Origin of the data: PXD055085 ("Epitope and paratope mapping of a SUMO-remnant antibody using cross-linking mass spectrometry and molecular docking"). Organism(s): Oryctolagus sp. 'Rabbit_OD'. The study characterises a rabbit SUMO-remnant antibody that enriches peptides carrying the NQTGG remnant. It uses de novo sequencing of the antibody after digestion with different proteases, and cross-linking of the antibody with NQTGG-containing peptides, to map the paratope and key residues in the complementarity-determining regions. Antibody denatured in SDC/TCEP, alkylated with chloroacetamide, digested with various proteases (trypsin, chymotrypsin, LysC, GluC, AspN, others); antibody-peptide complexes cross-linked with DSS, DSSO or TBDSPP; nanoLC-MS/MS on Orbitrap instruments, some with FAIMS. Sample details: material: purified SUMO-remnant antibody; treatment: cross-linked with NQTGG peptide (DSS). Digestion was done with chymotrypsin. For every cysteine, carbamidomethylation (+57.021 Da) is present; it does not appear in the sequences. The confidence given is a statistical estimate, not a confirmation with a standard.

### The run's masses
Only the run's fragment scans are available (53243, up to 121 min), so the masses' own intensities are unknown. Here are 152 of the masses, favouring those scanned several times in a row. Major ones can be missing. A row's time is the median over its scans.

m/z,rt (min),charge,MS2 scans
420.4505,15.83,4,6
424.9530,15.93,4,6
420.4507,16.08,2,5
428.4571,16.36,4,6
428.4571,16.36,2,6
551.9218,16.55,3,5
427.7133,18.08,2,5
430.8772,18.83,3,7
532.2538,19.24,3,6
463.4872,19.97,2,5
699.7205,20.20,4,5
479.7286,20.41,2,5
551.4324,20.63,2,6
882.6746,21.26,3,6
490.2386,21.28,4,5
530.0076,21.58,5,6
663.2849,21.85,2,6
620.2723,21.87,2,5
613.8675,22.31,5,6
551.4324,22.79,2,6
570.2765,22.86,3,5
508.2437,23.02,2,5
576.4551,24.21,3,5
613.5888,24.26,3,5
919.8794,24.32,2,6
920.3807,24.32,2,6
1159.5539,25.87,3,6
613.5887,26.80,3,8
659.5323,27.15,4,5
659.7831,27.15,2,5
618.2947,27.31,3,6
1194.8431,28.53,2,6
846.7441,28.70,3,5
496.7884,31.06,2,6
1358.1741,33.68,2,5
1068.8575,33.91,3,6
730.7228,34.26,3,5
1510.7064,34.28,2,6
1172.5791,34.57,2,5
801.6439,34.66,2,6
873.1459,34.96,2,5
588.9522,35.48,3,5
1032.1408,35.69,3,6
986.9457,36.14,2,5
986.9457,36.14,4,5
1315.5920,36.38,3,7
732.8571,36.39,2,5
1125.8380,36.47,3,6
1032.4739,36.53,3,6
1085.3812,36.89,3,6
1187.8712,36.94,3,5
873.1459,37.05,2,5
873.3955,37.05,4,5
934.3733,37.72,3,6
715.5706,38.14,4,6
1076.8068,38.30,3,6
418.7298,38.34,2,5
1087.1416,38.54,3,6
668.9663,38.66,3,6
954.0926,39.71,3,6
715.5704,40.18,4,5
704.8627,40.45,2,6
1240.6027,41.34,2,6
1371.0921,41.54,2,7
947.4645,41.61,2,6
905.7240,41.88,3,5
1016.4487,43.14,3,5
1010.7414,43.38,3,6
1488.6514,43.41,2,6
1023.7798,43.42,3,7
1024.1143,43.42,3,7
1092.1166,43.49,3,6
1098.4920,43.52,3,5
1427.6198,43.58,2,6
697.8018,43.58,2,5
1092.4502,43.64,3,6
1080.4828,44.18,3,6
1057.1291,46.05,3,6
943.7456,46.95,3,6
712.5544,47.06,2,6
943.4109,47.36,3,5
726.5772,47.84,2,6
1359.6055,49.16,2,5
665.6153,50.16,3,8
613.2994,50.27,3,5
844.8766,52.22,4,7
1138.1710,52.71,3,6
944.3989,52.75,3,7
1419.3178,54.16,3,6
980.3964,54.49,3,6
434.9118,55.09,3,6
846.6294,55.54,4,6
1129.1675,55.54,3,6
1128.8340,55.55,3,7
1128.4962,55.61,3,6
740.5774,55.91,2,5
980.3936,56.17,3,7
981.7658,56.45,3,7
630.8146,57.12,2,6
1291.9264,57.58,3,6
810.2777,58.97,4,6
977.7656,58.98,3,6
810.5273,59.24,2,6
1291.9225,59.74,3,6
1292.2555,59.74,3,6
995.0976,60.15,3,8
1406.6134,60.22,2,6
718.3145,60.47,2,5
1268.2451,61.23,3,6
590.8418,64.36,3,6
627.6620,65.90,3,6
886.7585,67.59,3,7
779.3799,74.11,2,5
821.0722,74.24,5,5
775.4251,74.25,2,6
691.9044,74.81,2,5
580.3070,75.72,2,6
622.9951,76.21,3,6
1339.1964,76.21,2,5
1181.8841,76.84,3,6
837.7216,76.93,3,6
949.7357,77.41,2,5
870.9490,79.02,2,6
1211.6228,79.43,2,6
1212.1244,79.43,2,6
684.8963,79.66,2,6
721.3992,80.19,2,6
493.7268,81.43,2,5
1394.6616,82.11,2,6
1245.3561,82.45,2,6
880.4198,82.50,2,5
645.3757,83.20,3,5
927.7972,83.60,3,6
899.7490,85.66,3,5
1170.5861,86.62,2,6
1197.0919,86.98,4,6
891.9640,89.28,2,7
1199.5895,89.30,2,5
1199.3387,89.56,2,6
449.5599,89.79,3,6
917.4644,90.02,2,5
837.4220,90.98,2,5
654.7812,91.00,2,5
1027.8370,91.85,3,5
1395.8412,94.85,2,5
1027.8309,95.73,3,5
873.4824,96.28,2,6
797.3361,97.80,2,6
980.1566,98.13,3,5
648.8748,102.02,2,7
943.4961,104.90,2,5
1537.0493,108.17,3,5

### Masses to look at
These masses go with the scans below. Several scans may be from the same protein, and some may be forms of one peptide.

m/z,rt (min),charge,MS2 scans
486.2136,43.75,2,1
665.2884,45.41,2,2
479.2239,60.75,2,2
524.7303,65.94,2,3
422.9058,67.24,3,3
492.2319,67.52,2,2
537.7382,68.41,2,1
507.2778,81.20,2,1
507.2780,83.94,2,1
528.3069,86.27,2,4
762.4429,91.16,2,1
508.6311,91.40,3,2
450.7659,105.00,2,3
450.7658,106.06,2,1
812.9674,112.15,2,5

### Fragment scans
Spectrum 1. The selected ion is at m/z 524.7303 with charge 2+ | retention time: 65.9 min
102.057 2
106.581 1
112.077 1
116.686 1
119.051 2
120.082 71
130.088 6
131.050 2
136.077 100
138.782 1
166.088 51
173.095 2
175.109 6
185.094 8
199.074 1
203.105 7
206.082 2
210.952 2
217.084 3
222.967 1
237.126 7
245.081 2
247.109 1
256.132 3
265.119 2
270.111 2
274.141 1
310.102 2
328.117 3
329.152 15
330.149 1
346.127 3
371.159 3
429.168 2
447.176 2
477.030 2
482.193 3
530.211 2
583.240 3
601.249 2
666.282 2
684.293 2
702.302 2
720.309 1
Explained peaks: y1 +F = 166.09, y2 +Y = 329.15, b2 +TT = 203.11, b4 +ED = 447.18, b7 +TAT = 720.31, b2-18 = 185.09, b4-18 = 429.17, b5-18 = 530.21, b6-18 = 601.25, b7-18 = 702.30, a2 = 175.11, int. TA = 173.10, int. DT-18 = 199.07, int. DT = 217.08, int. TY-28 = 237.13, int. ED = 245.08, int. TY-18 = 247.11, int. TAT-18 = 256.13, int. TY = 265.12, int. TAT = 274.14, int. TED-18 = 328.12, int. TED = 346.13, immonium E = 102.06, immonium F = 120.08, immonium Y = 136.08
Putative IDs:
- TTEDTATYF [confident]

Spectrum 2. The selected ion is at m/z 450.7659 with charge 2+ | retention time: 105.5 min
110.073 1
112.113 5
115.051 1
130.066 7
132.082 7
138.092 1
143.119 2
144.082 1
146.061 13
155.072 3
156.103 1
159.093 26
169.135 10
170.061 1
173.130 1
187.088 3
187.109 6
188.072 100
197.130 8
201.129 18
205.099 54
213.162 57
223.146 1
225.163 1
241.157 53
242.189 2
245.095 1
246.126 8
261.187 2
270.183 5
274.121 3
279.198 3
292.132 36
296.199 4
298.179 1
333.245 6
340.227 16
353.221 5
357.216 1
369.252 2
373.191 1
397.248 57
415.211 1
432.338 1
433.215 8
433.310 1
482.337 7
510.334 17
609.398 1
Explained peaks: y1 +W = 205.10, y2 +S = 292.13, b2 +(+26.02)-TL = 241.16, b3 +V = 340.23, b4 +G = 397.25, b5 +I = 510.33, b6 +V = 609.40, y1-18 = 187.09, y2-18 = 274.12, y3-18 = 373.19, b2-18 = 223.15, a2 = 213.16, a4 = 369.25, a5 = 482.34, int. VS = 187.11, int. LVG = 270.18, int. GIVS = 357.22, immonium W = 159.09
Putative IDs:
- (+26.02)-TLVGIVSW [fairly confident]

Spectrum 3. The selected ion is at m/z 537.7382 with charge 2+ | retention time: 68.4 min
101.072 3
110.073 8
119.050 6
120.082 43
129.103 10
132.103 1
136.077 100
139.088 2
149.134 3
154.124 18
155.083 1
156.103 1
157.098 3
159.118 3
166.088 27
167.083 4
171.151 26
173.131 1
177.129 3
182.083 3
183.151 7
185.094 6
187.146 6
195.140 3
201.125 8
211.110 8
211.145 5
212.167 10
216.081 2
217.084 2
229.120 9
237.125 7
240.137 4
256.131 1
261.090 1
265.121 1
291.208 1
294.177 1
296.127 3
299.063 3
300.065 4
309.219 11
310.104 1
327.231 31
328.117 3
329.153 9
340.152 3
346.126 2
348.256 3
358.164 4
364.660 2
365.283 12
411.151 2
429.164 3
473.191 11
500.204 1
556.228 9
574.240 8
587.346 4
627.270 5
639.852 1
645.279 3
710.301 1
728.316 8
Relative to scan 1, the neutral mass is about 26.02 Da heavier. Shared peaks include that scan's y1 and y2. Shifted by that mass: scan 1's b2 to 229.12, b4 to 473.19.
Explained peaks: y1 +F = 166.09, y2 +Y = 329.15, b2 +(+26.02)-TT = 229.12, b3 +E = 358.16, b4 +D = 473.19, b5 +T = 574.24, b6 +A = 645.28, b2-18 = 211.11, b3-18 = 340.15, b5-18 = 556.23, b6-18 = 627.27, b7-18 = 728.32, a2 = 201.13, int. DT = 217.08, int. TY-28 = 237.13, int. TY = 265.12, int. TED-18 = 328.12, int. TED = 346.13, immonium F = 120.08, immonium Y = 136.08
Putative IDs:
- (+26.02)-TTEDTATYF [fairly confident]

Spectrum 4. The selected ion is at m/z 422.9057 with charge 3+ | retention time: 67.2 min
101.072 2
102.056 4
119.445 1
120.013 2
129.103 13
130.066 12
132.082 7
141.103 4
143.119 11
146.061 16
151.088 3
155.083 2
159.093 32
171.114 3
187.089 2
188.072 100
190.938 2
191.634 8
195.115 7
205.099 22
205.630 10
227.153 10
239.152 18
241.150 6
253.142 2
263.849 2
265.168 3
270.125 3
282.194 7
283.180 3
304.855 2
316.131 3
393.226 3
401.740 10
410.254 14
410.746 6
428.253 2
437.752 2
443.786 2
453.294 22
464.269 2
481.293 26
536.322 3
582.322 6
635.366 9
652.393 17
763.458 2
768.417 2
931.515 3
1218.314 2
Explained peaks: y1 +W = 205.10, b2 +(+26.02)-VR = 282.19, b3 +Q = 410.25, b3^2+ = 205.63, b4 +A = 481.29, b4^2+ = 241.15, b6 +PG = 635.37, b7 +K = 763.46, b8^2+ +G = 410.75, y1-18 = 187.09, y2-18 = 316.13, y7-18 = 768.42, b2-17 = 265.17, b3-17 = 393.23, b4-17 = 464.27, b8-18^2+ = 401.74, a4 = 453.29, int. PGK = 283.18, int. KGLE = 428.25, immonium Q = 101.07, immonium E = 102.06, immonium W = 159.09
Putative IDs:
- (+26.02)-VRQAPGKGLEW [fairly confident]

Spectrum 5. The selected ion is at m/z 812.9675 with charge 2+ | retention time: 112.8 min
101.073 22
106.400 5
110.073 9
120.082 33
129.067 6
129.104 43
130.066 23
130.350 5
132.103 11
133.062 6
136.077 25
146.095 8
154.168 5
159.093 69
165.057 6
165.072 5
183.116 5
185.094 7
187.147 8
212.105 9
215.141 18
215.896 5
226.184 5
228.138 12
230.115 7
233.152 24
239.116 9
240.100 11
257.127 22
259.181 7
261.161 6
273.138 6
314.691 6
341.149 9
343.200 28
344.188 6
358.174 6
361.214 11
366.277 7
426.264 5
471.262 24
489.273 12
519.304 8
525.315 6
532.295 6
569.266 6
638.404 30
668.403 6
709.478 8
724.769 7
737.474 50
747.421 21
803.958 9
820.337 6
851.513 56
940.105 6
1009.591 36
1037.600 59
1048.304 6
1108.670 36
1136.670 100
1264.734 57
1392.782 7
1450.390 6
Explained peaks: y1 +L = 132.10, y2 +T = 233.15, y3 +Q = 361.21, y4 +Q = 489.27, b5 = 525.32, b6 +L = 638.40, b7 +V = 737.47, b8 +N = 851.51, b8^2+ = 426.26, b9 +W = 1037.60, b9^2+ = 519.30, b10 +V = 1136.67, b11 +Q = 1264.73, b12 +Q = 1392.78, b13^2+ +T = 747.42, y2-18 = 215.14, y3-18 = 343.20, y3-17 = 344.19, y4-18 = 471.26, a7 = 709.48, a10 = 1108.67, prec-18^2+ = 803.96, int. QT-18 = 212.11, int. VQ = 228.14, int. QT = 230.12, int. QQ = 257.13, int. QQT = 358.17, immonium Q = 101.07, immonium W = 159.09
Putative IDs:
- (+26.02)-ARVTALVNWVQQTL [tentative]

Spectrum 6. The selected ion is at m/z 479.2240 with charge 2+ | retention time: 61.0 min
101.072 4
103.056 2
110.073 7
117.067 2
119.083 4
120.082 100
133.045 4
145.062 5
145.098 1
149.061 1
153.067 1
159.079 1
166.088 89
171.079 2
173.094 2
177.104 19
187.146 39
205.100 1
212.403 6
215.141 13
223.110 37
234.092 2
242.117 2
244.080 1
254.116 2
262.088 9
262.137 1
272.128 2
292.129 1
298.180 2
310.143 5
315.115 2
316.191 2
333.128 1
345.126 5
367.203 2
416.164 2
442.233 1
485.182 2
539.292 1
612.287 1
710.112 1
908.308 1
Explained peaks: y1 +F = 166.09, y2 +G = 223.11, y3 +S = 310.14, b2 +TL = 215.14, b3 +T = 316.19, y2-18 = 205.10, y3-18 = 292.13, b3-18 = 298.18, a2 = 187.15, int. SG-28 = 117.07, int. SG = 145.06, int. TA-28 = 145.10, int. AS = 159.08, int. TA = 173.09, int. TC-28 = 234.09, int. TC-18 = 244.08, int. TC = 262.09, int. CTA-18 = 315.12, int. CTA = 333.13, immonium F = 120.08, immonium C(cam) = 133.05
Putative IDs:
- TLTCTASGF [confident]

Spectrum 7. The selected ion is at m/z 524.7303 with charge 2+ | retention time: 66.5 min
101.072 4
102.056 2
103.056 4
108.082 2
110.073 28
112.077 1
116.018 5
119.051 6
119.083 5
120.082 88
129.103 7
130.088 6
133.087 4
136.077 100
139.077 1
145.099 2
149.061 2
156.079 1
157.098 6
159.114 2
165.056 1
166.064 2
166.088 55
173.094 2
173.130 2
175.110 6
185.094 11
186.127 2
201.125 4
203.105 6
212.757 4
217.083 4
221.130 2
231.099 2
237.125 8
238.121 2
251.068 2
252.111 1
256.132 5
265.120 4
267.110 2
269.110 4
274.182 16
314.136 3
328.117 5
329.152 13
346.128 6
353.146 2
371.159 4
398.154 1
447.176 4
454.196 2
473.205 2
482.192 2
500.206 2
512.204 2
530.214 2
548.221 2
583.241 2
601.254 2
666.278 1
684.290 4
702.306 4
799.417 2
The same precursor as scan 1. The peaks in common include scan 1's b2, b4, y1 and y2.
Explained peaks: y1 +F = 166.09, y2 +Y = 329.15, b2 +TT = 203.11, b4 +ED = 447.18, b5 +T = 548.22, b2-18 = 185.09, b3-18 = 314.14, b5-18 = 530.21, b6-18 = 601.25, b7-18 = 702.31, a2 = 175.11, int. TA-28 = 145.10, int. TA = 173.09, int. DT = 217.08, int. TE = 231.10, int. TY-28 = 237.13, int. TY = 265.12, int. TED-18 = 328.12, int. TED = 346.13, immonium E = 102.06, immonium F = 120.08, immonium Y = 136.08
Putative IDs:
- TTEDTATYF [confident]

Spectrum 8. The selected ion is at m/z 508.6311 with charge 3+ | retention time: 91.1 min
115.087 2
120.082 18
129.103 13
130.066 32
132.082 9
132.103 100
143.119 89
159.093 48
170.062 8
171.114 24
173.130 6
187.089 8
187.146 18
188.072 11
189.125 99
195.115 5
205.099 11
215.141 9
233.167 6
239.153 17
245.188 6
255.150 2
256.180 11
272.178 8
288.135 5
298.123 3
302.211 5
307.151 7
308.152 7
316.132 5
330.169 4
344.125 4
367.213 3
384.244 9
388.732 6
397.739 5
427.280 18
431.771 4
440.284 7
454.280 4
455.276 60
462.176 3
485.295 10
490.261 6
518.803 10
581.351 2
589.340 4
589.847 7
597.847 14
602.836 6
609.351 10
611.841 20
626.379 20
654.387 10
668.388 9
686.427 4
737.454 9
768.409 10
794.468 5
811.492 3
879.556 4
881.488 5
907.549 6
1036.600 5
Explained peaks: y1 +I = 132.10, y2 +G = 189.13, y3 +I = 302.21, b2 +VR = 256.18, b3 +Q = 384.24, b4 +A = 455.28, b6 +PG = 609.35, b7 +K = 737.45, b8 +G = 794.47, b8^2+ = 397.74, b9 +L = 907.55, b9^2+ = 454.28, b10 +E = 1036.60, b10^2+ = 518.80, b11^2+ +W = 611.84, b12^2+ +I = 668.39, y2-18 = 171.11, b2-17 = 239.15, b2-17^2+ = 120.08, b3-17 = 367.21, b8-18^2+ = 388.73, b11-18^2+ = 602.84, a4 = 427.28, a9 = 879.56, int. EW-28 = 288.14, int. EW-18 = 298.12, int. EW = 316.13, immonium W = 159.09
Putative IDs:
- VRQAPGKGLEWIGI [confident]

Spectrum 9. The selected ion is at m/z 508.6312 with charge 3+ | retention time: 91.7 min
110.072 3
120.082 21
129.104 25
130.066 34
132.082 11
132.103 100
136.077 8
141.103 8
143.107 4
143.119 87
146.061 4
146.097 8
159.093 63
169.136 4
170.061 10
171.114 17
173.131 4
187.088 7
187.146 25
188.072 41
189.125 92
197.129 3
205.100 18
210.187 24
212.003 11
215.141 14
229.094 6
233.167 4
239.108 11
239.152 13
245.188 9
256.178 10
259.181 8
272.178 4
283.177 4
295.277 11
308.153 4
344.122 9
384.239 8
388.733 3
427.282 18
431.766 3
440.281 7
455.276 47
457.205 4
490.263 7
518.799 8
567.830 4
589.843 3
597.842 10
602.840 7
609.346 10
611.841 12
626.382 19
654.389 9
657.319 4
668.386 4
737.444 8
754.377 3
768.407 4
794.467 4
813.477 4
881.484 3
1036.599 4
Same precursor as scan 8. The peaks in common include that scan's b7, b8, b10, b10^2+, b11^2+, b12^2+, y1 and y2.
Explained peaks: y1 +I = 132.10, y2 +G = 189.13, b2 +VR = 256.18, b3 +Q = 384.24, b4 +A = 455.28, b6 +PG = 609.35, b7 +K = 737.44, b8 +G = 794.47, b10 +LE = 1036.60, b10^2+ = 518.80, b11^2+ +W = 611.84, b12^2+ +I = 668.39, y2-18 = 171.11, b2-17 = 239.15, b2-17^2+ = 120.08, b8-18^2+ = 388.73, b11-18^2+ = 602.84, a4 = 427.28, int. PGK = 283.18, immonium W = 159.09
Putative IDs:
- VRQAPGKGLEWIGI [confident]

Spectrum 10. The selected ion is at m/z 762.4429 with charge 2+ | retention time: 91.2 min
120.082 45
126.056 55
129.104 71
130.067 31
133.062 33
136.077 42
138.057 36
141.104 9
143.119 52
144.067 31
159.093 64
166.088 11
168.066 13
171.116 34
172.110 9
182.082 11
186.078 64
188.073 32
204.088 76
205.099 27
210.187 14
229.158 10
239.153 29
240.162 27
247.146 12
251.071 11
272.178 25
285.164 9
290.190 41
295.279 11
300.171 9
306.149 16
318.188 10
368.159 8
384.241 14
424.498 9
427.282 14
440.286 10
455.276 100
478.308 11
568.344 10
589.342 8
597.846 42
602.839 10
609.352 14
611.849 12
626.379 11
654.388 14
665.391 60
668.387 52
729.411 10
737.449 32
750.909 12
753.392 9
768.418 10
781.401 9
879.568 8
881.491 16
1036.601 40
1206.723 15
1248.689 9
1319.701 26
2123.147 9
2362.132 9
The same neutral mass as scan 8, at another charge and at about the same time. Shared peaks include scan 8's b3, b4, b6, b7, b10, b11^2+ and b12^2+.
Explained peaks: b3 +VRQ = 384.24, b4 +A = 455.28, b6 +PG = 609.35, b7 +K = 737.45, b10 +GLE = 1036.60, b11^2+ +W = 611.85, b12^2+ +I = 668.39, y2-18 = 171.12, b2-17 = 239.15, b11-18^2+ = 602.84, a4 = 427.28, immonium W = 159.09
Putative IDs:
- VRQAPGKGLEWIGI [confident]

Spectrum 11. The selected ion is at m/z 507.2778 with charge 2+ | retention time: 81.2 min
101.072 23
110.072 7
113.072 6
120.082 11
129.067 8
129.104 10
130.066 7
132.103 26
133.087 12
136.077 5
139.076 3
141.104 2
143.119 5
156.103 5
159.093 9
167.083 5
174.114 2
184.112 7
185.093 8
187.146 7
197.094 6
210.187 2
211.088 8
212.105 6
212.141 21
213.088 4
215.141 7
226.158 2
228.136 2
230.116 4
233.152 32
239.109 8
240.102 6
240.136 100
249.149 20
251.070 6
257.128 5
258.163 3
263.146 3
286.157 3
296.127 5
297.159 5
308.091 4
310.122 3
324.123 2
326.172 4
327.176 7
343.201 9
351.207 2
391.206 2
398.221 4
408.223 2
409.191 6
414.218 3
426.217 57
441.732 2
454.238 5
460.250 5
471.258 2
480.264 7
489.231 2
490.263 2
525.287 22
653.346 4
Explained peaks: y1 +L = 132.10, y2 +T = 233.15, b2 +(+26.02)-VN = 240.14, b3 +W = 426.22, b4 +V = 525.29, b5 +Q = 653.35, y2-18 = 215.14, y3-18 = 343.20, y4-18 = 471.26, b3-17 = 409.19, a2 = 212.14, a3 = 398.22, int. QT-18 = 212.11, int. VQ = 228.14, int. QT = 230.12, int. QQ = 257.13, int. WV-28 = 258.16, int. WV = 286.16, int. WVQ = 414.22, immonium Q = 101.07, immonium W = 159.09
Putative IDs:
- (+26.02)-VNWVQQTL [fairly confident]

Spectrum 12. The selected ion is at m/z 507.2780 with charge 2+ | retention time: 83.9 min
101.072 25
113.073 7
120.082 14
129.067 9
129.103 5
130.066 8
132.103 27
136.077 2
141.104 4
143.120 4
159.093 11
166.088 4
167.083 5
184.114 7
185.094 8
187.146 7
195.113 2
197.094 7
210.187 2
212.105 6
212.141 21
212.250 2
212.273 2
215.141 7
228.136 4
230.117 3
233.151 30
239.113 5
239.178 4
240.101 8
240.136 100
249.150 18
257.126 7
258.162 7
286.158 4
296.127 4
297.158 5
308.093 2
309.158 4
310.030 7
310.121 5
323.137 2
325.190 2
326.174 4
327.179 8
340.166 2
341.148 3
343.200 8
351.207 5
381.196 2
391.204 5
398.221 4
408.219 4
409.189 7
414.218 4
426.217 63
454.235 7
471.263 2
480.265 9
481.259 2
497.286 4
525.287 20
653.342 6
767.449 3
The same precursor as scan 11, but 3 min later. Shared peaks include scan 11's b2, b3, b4, b5, y1 and y2.
Explained peaks: y1 +L = 132.10, y2 +T = 233.15, b2 +(+26.02)-VN = 240.14, b3 +W = 426.22, b4 +V = 525.29, b5 +Q = 653.34, y2-18 = 215.14, y3-18 = 343.20, y4-18 = 471.26, b3-17 = 409.19, a2 = 212.14, a3 = 398.22, int. QT-18 = 212.11, int. VQ = 228.14, int. QT = 230.12, int. QQ = 257.13, int. WV-28 = 258.16, int. WV = 286.16, int. WVQ = 414.22, immonium Q = 101.07, immonium W = 159.09
Putative IDs:
- (+26.02)-VNWVQQTL [fairly confident]

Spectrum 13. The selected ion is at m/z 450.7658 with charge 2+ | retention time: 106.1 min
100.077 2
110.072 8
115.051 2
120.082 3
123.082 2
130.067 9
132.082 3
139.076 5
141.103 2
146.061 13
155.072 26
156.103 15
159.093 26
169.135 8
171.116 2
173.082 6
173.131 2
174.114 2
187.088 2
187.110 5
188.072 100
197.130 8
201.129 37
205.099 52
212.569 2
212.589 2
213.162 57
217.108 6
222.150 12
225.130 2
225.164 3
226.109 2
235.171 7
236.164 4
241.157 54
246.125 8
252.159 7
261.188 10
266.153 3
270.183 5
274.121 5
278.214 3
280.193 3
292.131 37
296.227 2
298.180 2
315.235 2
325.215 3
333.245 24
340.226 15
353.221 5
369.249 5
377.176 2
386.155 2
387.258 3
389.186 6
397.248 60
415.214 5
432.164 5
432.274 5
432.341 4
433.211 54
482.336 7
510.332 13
Same precursor as scan 2. Recurring here: that scan's b2, b3, b4, b5, y1 and y2.
Explained peaks: y1 +W = 205.10, y2 +S = 292.13, b2 +(+26.02)-TL = 241.16, b3 +V = 340.23, b4 +G = 397.25, b5 +I = 510.33, y1-18 = 187.09, y2-18 = 274.12, a1 = 100.08, a2 = 213.16, a5 = 482.34, int. GI = 171.12, int. VS = 187.11, int. LVG = 270.18, immonium W = 159.09
Putative IDs:
- (+26.02)-TLVGIVSW [fairly confident]

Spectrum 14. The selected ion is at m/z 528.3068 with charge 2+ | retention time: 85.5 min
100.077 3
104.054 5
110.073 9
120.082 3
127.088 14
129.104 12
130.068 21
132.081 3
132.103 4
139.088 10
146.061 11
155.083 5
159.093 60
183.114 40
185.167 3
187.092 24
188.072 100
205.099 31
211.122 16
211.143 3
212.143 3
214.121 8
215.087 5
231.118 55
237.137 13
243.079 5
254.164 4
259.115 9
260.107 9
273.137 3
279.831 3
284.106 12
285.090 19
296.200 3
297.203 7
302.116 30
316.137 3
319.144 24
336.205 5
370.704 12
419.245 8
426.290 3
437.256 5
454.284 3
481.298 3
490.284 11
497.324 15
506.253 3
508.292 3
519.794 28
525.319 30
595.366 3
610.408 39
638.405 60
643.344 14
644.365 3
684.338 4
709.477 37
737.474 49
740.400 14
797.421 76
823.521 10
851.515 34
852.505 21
Explained peaks: y1 +W = 205.10, y2 +N = 319.14, b2 +(+26.02)-AR = 254.16, b4 +VT = 454.28, b5 +A = 525.32, b6 +L = 638.41, b7 +V = 737.47, b8 +N = 851.52, y2-17 = 302.12, b2-17 = 237.14, b3-17 = 336.21, b4-17 = 437.26, b5-17 = 508.29, a5 = 497.32, a6 = 610.41, a7 = 709.48, a8 = 823.52, prec-17^2+ = 519.79, immonium W = 159.09
Putative IDs:
- (+26.02)-ARVTALVNW [fairly confident]

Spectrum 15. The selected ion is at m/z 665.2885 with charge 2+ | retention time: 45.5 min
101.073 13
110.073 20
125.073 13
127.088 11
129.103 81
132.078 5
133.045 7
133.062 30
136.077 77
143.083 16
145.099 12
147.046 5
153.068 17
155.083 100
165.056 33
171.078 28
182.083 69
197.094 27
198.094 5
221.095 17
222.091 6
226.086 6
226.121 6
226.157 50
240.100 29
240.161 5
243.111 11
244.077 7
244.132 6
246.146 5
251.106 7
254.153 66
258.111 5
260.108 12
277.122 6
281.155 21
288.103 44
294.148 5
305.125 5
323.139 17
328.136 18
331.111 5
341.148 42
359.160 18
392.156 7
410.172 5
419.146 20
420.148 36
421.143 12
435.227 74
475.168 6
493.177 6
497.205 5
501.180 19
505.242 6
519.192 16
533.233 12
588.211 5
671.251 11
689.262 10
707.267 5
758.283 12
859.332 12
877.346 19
Explained peaks: y1 +Y = 182.08, y2 +V = 281.16, y4 +PG = 435.23, b2 +(+26.02)-GS = 171.08, b3 +S = 258.11, b4 +T = 359.16, b5 +C = 519.19, b7 +ST = 707.27, b2-18 = 153.07, b3-18 = 240.10, b4-18 = 341.15, b5-18 = 501.18, b6-18 = 588.21, b7-18 = 689.26, b9-18 = 877.35, a2 = 143.08, int. PGV = 254.15, immonium C(cam) = 133.05, immonium Y = 136.08
Putative IDs:
- (+26.02)-GSSTCSTSTPGVY [fairly confident]

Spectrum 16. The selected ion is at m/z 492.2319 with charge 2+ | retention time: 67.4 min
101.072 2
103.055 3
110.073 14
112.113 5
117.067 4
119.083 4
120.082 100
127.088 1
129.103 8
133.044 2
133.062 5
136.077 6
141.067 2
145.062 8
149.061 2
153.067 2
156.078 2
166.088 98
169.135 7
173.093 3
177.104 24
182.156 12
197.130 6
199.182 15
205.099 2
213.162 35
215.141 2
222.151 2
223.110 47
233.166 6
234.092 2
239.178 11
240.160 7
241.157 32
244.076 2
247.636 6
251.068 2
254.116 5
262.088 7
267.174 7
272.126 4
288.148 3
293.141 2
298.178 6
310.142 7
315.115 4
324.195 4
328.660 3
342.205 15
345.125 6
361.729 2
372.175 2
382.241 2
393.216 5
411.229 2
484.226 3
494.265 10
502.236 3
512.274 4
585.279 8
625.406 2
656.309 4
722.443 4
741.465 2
Against scan 6, this peptide measures about 26.02 Da heavier. The peaks in common include that scan's y1, y2 and y3. Moved by the same mass: scan 6's b2 to 241.16, b3 to 342.21.
Explained peaks: y1 +F = 166.09, y2 +G = 223.11, y3 +S = 310.14, b2 +(+26.02)-TL = 241.16, b3 +T = 342.21, b4 +C = 502.24, y2-18 = 205.10, b3-18 = 324.20, b4-18 = 484.23, b5-18 = 585.28, b6-18 = 656.31, a2 = 213.16, int. SG-28 = 117.07, int. SG = 145.06, int. TA = 173.09, int. LT-18 = 197.13, int. LT = 215.14, int. TC-28 = 234.09, int. TC-18 = 244.08, int. TC = 262.09, immonium F = 120.08, immonium C(cam) = 133.04
Putative IDs:
- (+26.02)-TLTCTASGF [fairly confident]

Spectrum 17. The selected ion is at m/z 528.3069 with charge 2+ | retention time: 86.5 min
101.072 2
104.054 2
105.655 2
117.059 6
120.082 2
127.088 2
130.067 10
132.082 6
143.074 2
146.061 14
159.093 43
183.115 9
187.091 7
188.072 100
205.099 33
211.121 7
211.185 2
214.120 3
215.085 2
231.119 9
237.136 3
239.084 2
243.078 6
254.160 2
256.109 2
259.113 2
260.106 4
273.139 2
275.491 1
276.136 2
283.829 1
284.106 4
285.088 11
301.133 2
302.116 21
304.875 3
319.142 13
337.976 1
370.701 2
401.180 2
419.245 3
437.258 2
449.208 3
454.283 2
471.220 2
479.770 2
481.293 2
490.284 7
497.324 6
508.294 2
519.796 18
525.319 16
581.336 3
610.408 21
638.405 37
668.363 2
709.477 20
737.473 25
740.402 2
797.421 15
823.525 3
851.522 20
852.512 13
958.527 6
Same precursor as scan 14. Shared peaks include scan 14's b2, b4, b5, b6, b7, b8, y1 and y2.
Explained peaks: y1 +W = 205.10, y2 +N = 319.14, b2 +(+26.02)-AR = 254.16, b4 +VT = 454.28, b5 +A = 525.32, b6 +L = 638.41, b7 +V = 737.47, b8 +N = 851.52, y2-18 = 301.13, y2-17 = 302.12, y3-17 = 401.18, b2-17 = 237.14, b4-17 = 437.26, b5-17 = 508.29, a5 = 497.32, a6 = 610.41, a7 = 709.48, a8 = 823.53, prec-17^2+ = 519.80, int. VN = 214.12, immonium W = 159.09
Putative IDs:
- (+26.02)-ARVTALVNW [leaning]

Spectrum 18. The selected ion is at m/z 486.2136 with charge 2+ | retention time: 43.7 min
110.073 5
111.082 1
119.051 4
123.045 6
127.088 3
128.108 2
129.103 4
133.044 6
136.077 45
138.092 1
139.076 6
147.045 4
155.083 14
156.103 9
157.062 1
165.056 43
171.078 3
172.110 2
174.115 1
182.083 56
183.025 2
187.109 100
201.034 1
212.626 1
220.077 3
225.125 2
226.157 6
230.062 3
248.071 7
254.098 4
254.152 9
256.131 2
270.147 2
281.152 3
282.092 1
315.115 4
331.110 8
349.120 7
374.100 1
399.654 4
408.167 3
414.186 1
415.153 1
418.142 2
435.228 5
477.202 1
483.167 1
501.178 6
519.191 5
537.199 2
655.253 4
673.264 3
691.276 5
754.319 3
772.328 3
Relative to scan 15, the neutral mass is about 358.15 Da lighter. Shared peaks include scan 15's y1, y2 and y4. Moved by the same mass: scan 15's b7 to 349.12 (b3 here).
Explained peaks: y1 +Y = 182.08, y2 +V = 281.15, y4 +PG = 435.23, b2 +CS = 248.07, b3 +T = 349.12, b5 +ST = 537.20, b7 +PG = 691.28, b2-18 = 230.06, b3-18 = 331.11, b4-18 = 418.14, b5-18 = 519.19, b7-18 = 673.26, b8-18 = 772.33, a1 = 133.04, a2 = 220.08, prec-18^2+ = 477.20, int. PGV = 254.15, int. TPG = 256.13, immonium Y = 136.08
Putative IDs:
- CSTSTPGVY [confident]

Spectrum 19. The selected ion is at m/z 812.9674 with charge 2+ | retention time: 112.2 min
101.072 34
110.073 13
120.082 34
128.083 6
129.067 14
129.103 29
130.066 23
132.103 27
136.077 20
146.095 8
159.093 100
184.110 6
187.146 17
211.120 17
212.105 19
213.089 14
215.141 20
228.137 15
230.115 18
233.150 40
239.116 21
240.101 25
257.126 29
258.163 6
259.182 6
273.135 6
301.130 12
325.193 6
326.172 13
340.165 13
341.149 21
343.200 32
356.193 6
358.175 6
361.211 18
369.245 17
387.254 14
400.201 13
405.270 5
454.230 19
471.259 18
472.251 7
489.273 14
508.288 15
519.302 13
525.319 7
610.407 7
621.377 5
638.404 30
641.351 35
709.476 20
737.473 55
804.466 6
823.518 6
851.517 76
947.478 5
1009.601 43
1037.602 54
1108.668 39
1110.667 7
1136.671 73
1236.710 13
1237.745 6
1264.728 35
Explained peaks: y1 +L = 132.10, y2 +T = 233.15, y3 +Q = 361.21, y4 +Q = 489.27, b5 = 525.32, b6 +L = 638.40, b7 +V = 737.47, b7^2+ = 369.25, b8 +N = 851.52, b9 +W = 1037.60, b9^2+ = 519.30, b10 +V = 1136.67, b11 +Q = 1264.73, y2-18 = 215.14, y3-18 = 343.20, y4-18 = 471.26, b5-17 = 508.29, b6-17 = 621.38, a6 = 610.41, a7 = 709.48, a8 = 823.52, a9 = 1009.60, a10 = 1108.67, int. QT-18 = 212.11, int. VQ = 228.14, int. QT = 230.12, int. QQ = 257.13, int. NW-28 = 273.14, int. NW = 301.13, int. QQT-18 = 340.17, int. QQT = 358.18, int. VNW = 400.20, immonium Q = 101.07, immonium W = 159.09
Putative IDs:
- (+26.02)-ARVTALVNWVQQTL [doubtful]

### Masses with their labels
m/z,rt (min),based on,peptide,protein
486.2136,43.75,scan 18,CSTSTPGVY,"Chymotrypsinogen A (P00766) of Bos taurus, a contaminant"
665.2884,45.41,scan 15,(+26.02)-GSSTCSTSTPGVY,"Chymotrypsinogen A (P00766) of Bos taurus, a contaminant"
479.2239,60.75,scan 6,TLTCTASGF,IgG heavy chain VDJ region (A0A1Y1BBQ1)
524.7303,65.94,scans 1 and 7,TTEDTATYF,IgG heavy chain VDJ region (A0A1Y1BBQ1)
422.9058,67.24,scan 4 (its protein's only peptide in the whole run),(+26.02)-VRQAPGKGLEW,IgG heavy chain VDJ region (A0A0C6G052) (rests on one peptide)
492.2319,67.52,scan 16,(+26.02)-TLTCTASGF,IgG heavy chain VDJ region (A0A1Y1BBQ1)
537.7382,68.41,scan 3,(+26.02)-TTEDTATYF,IgG heavy chain VDJ region (A0A1Y1BBQ1)
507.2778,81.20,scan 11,(+26.02)-VNWVQQTL,"Chymotrypsinogen A (P00766) of Bos taurus, a contaminant"
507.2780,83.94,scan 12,(+26.02)-VNWVQQTL,"Chymotrypsinogen A (P00766) of Bos taurus, a contaminant"
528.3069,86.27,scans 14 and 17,(+26.02)-ARVTALVNW,"Chymotrypsinogen A (P00766) of Bos taurus, a contaminant"
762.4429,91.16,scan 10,VRQAPGKGLEWIGI,a variant or close relative of IgG heavy chain VDJ region (A0A1Y1BBQ1)
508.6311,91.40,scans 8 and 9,VRQAPGKGLEWIGI,a variant or close relative of IgG heavy chain VDJ region (A0A1Y1BBQ1)
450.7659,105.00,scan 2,(+26.02)-TLVGIVSW,"Chymotrypsinogen A (P00766) of Bos taurus, a contaminant"
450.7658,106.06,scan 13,(+26.02)-TLVGIVSW,"Chymotrypsinogen A (P00766) of Bos taurus, a contaminant"
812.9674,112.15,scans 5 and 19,(+26.02)-ARVTALVNWVQQTL (uncertain),"Chymotrypsinogen A (P00766) of Bos taurus, a contaminant, if the peptide is right"

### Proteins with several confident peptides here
- Scans 1, 3, 6, 7, 8, 9, 10 and 16: 3 peptides of IgG heavy chain VDJ region (A0A1Y1BBQ1, Oryctolagus cuniculus) or of its close relatives.
- Scans 2, 11, 12, 13, 14, 15 and 18: 5 peptides of Chymotrypsinogen A (P00766, Bos taurus), a common contaminant. These scans cover residues 208-242 of its 245 residues. Scans 5, 17 and 19 may belong here too.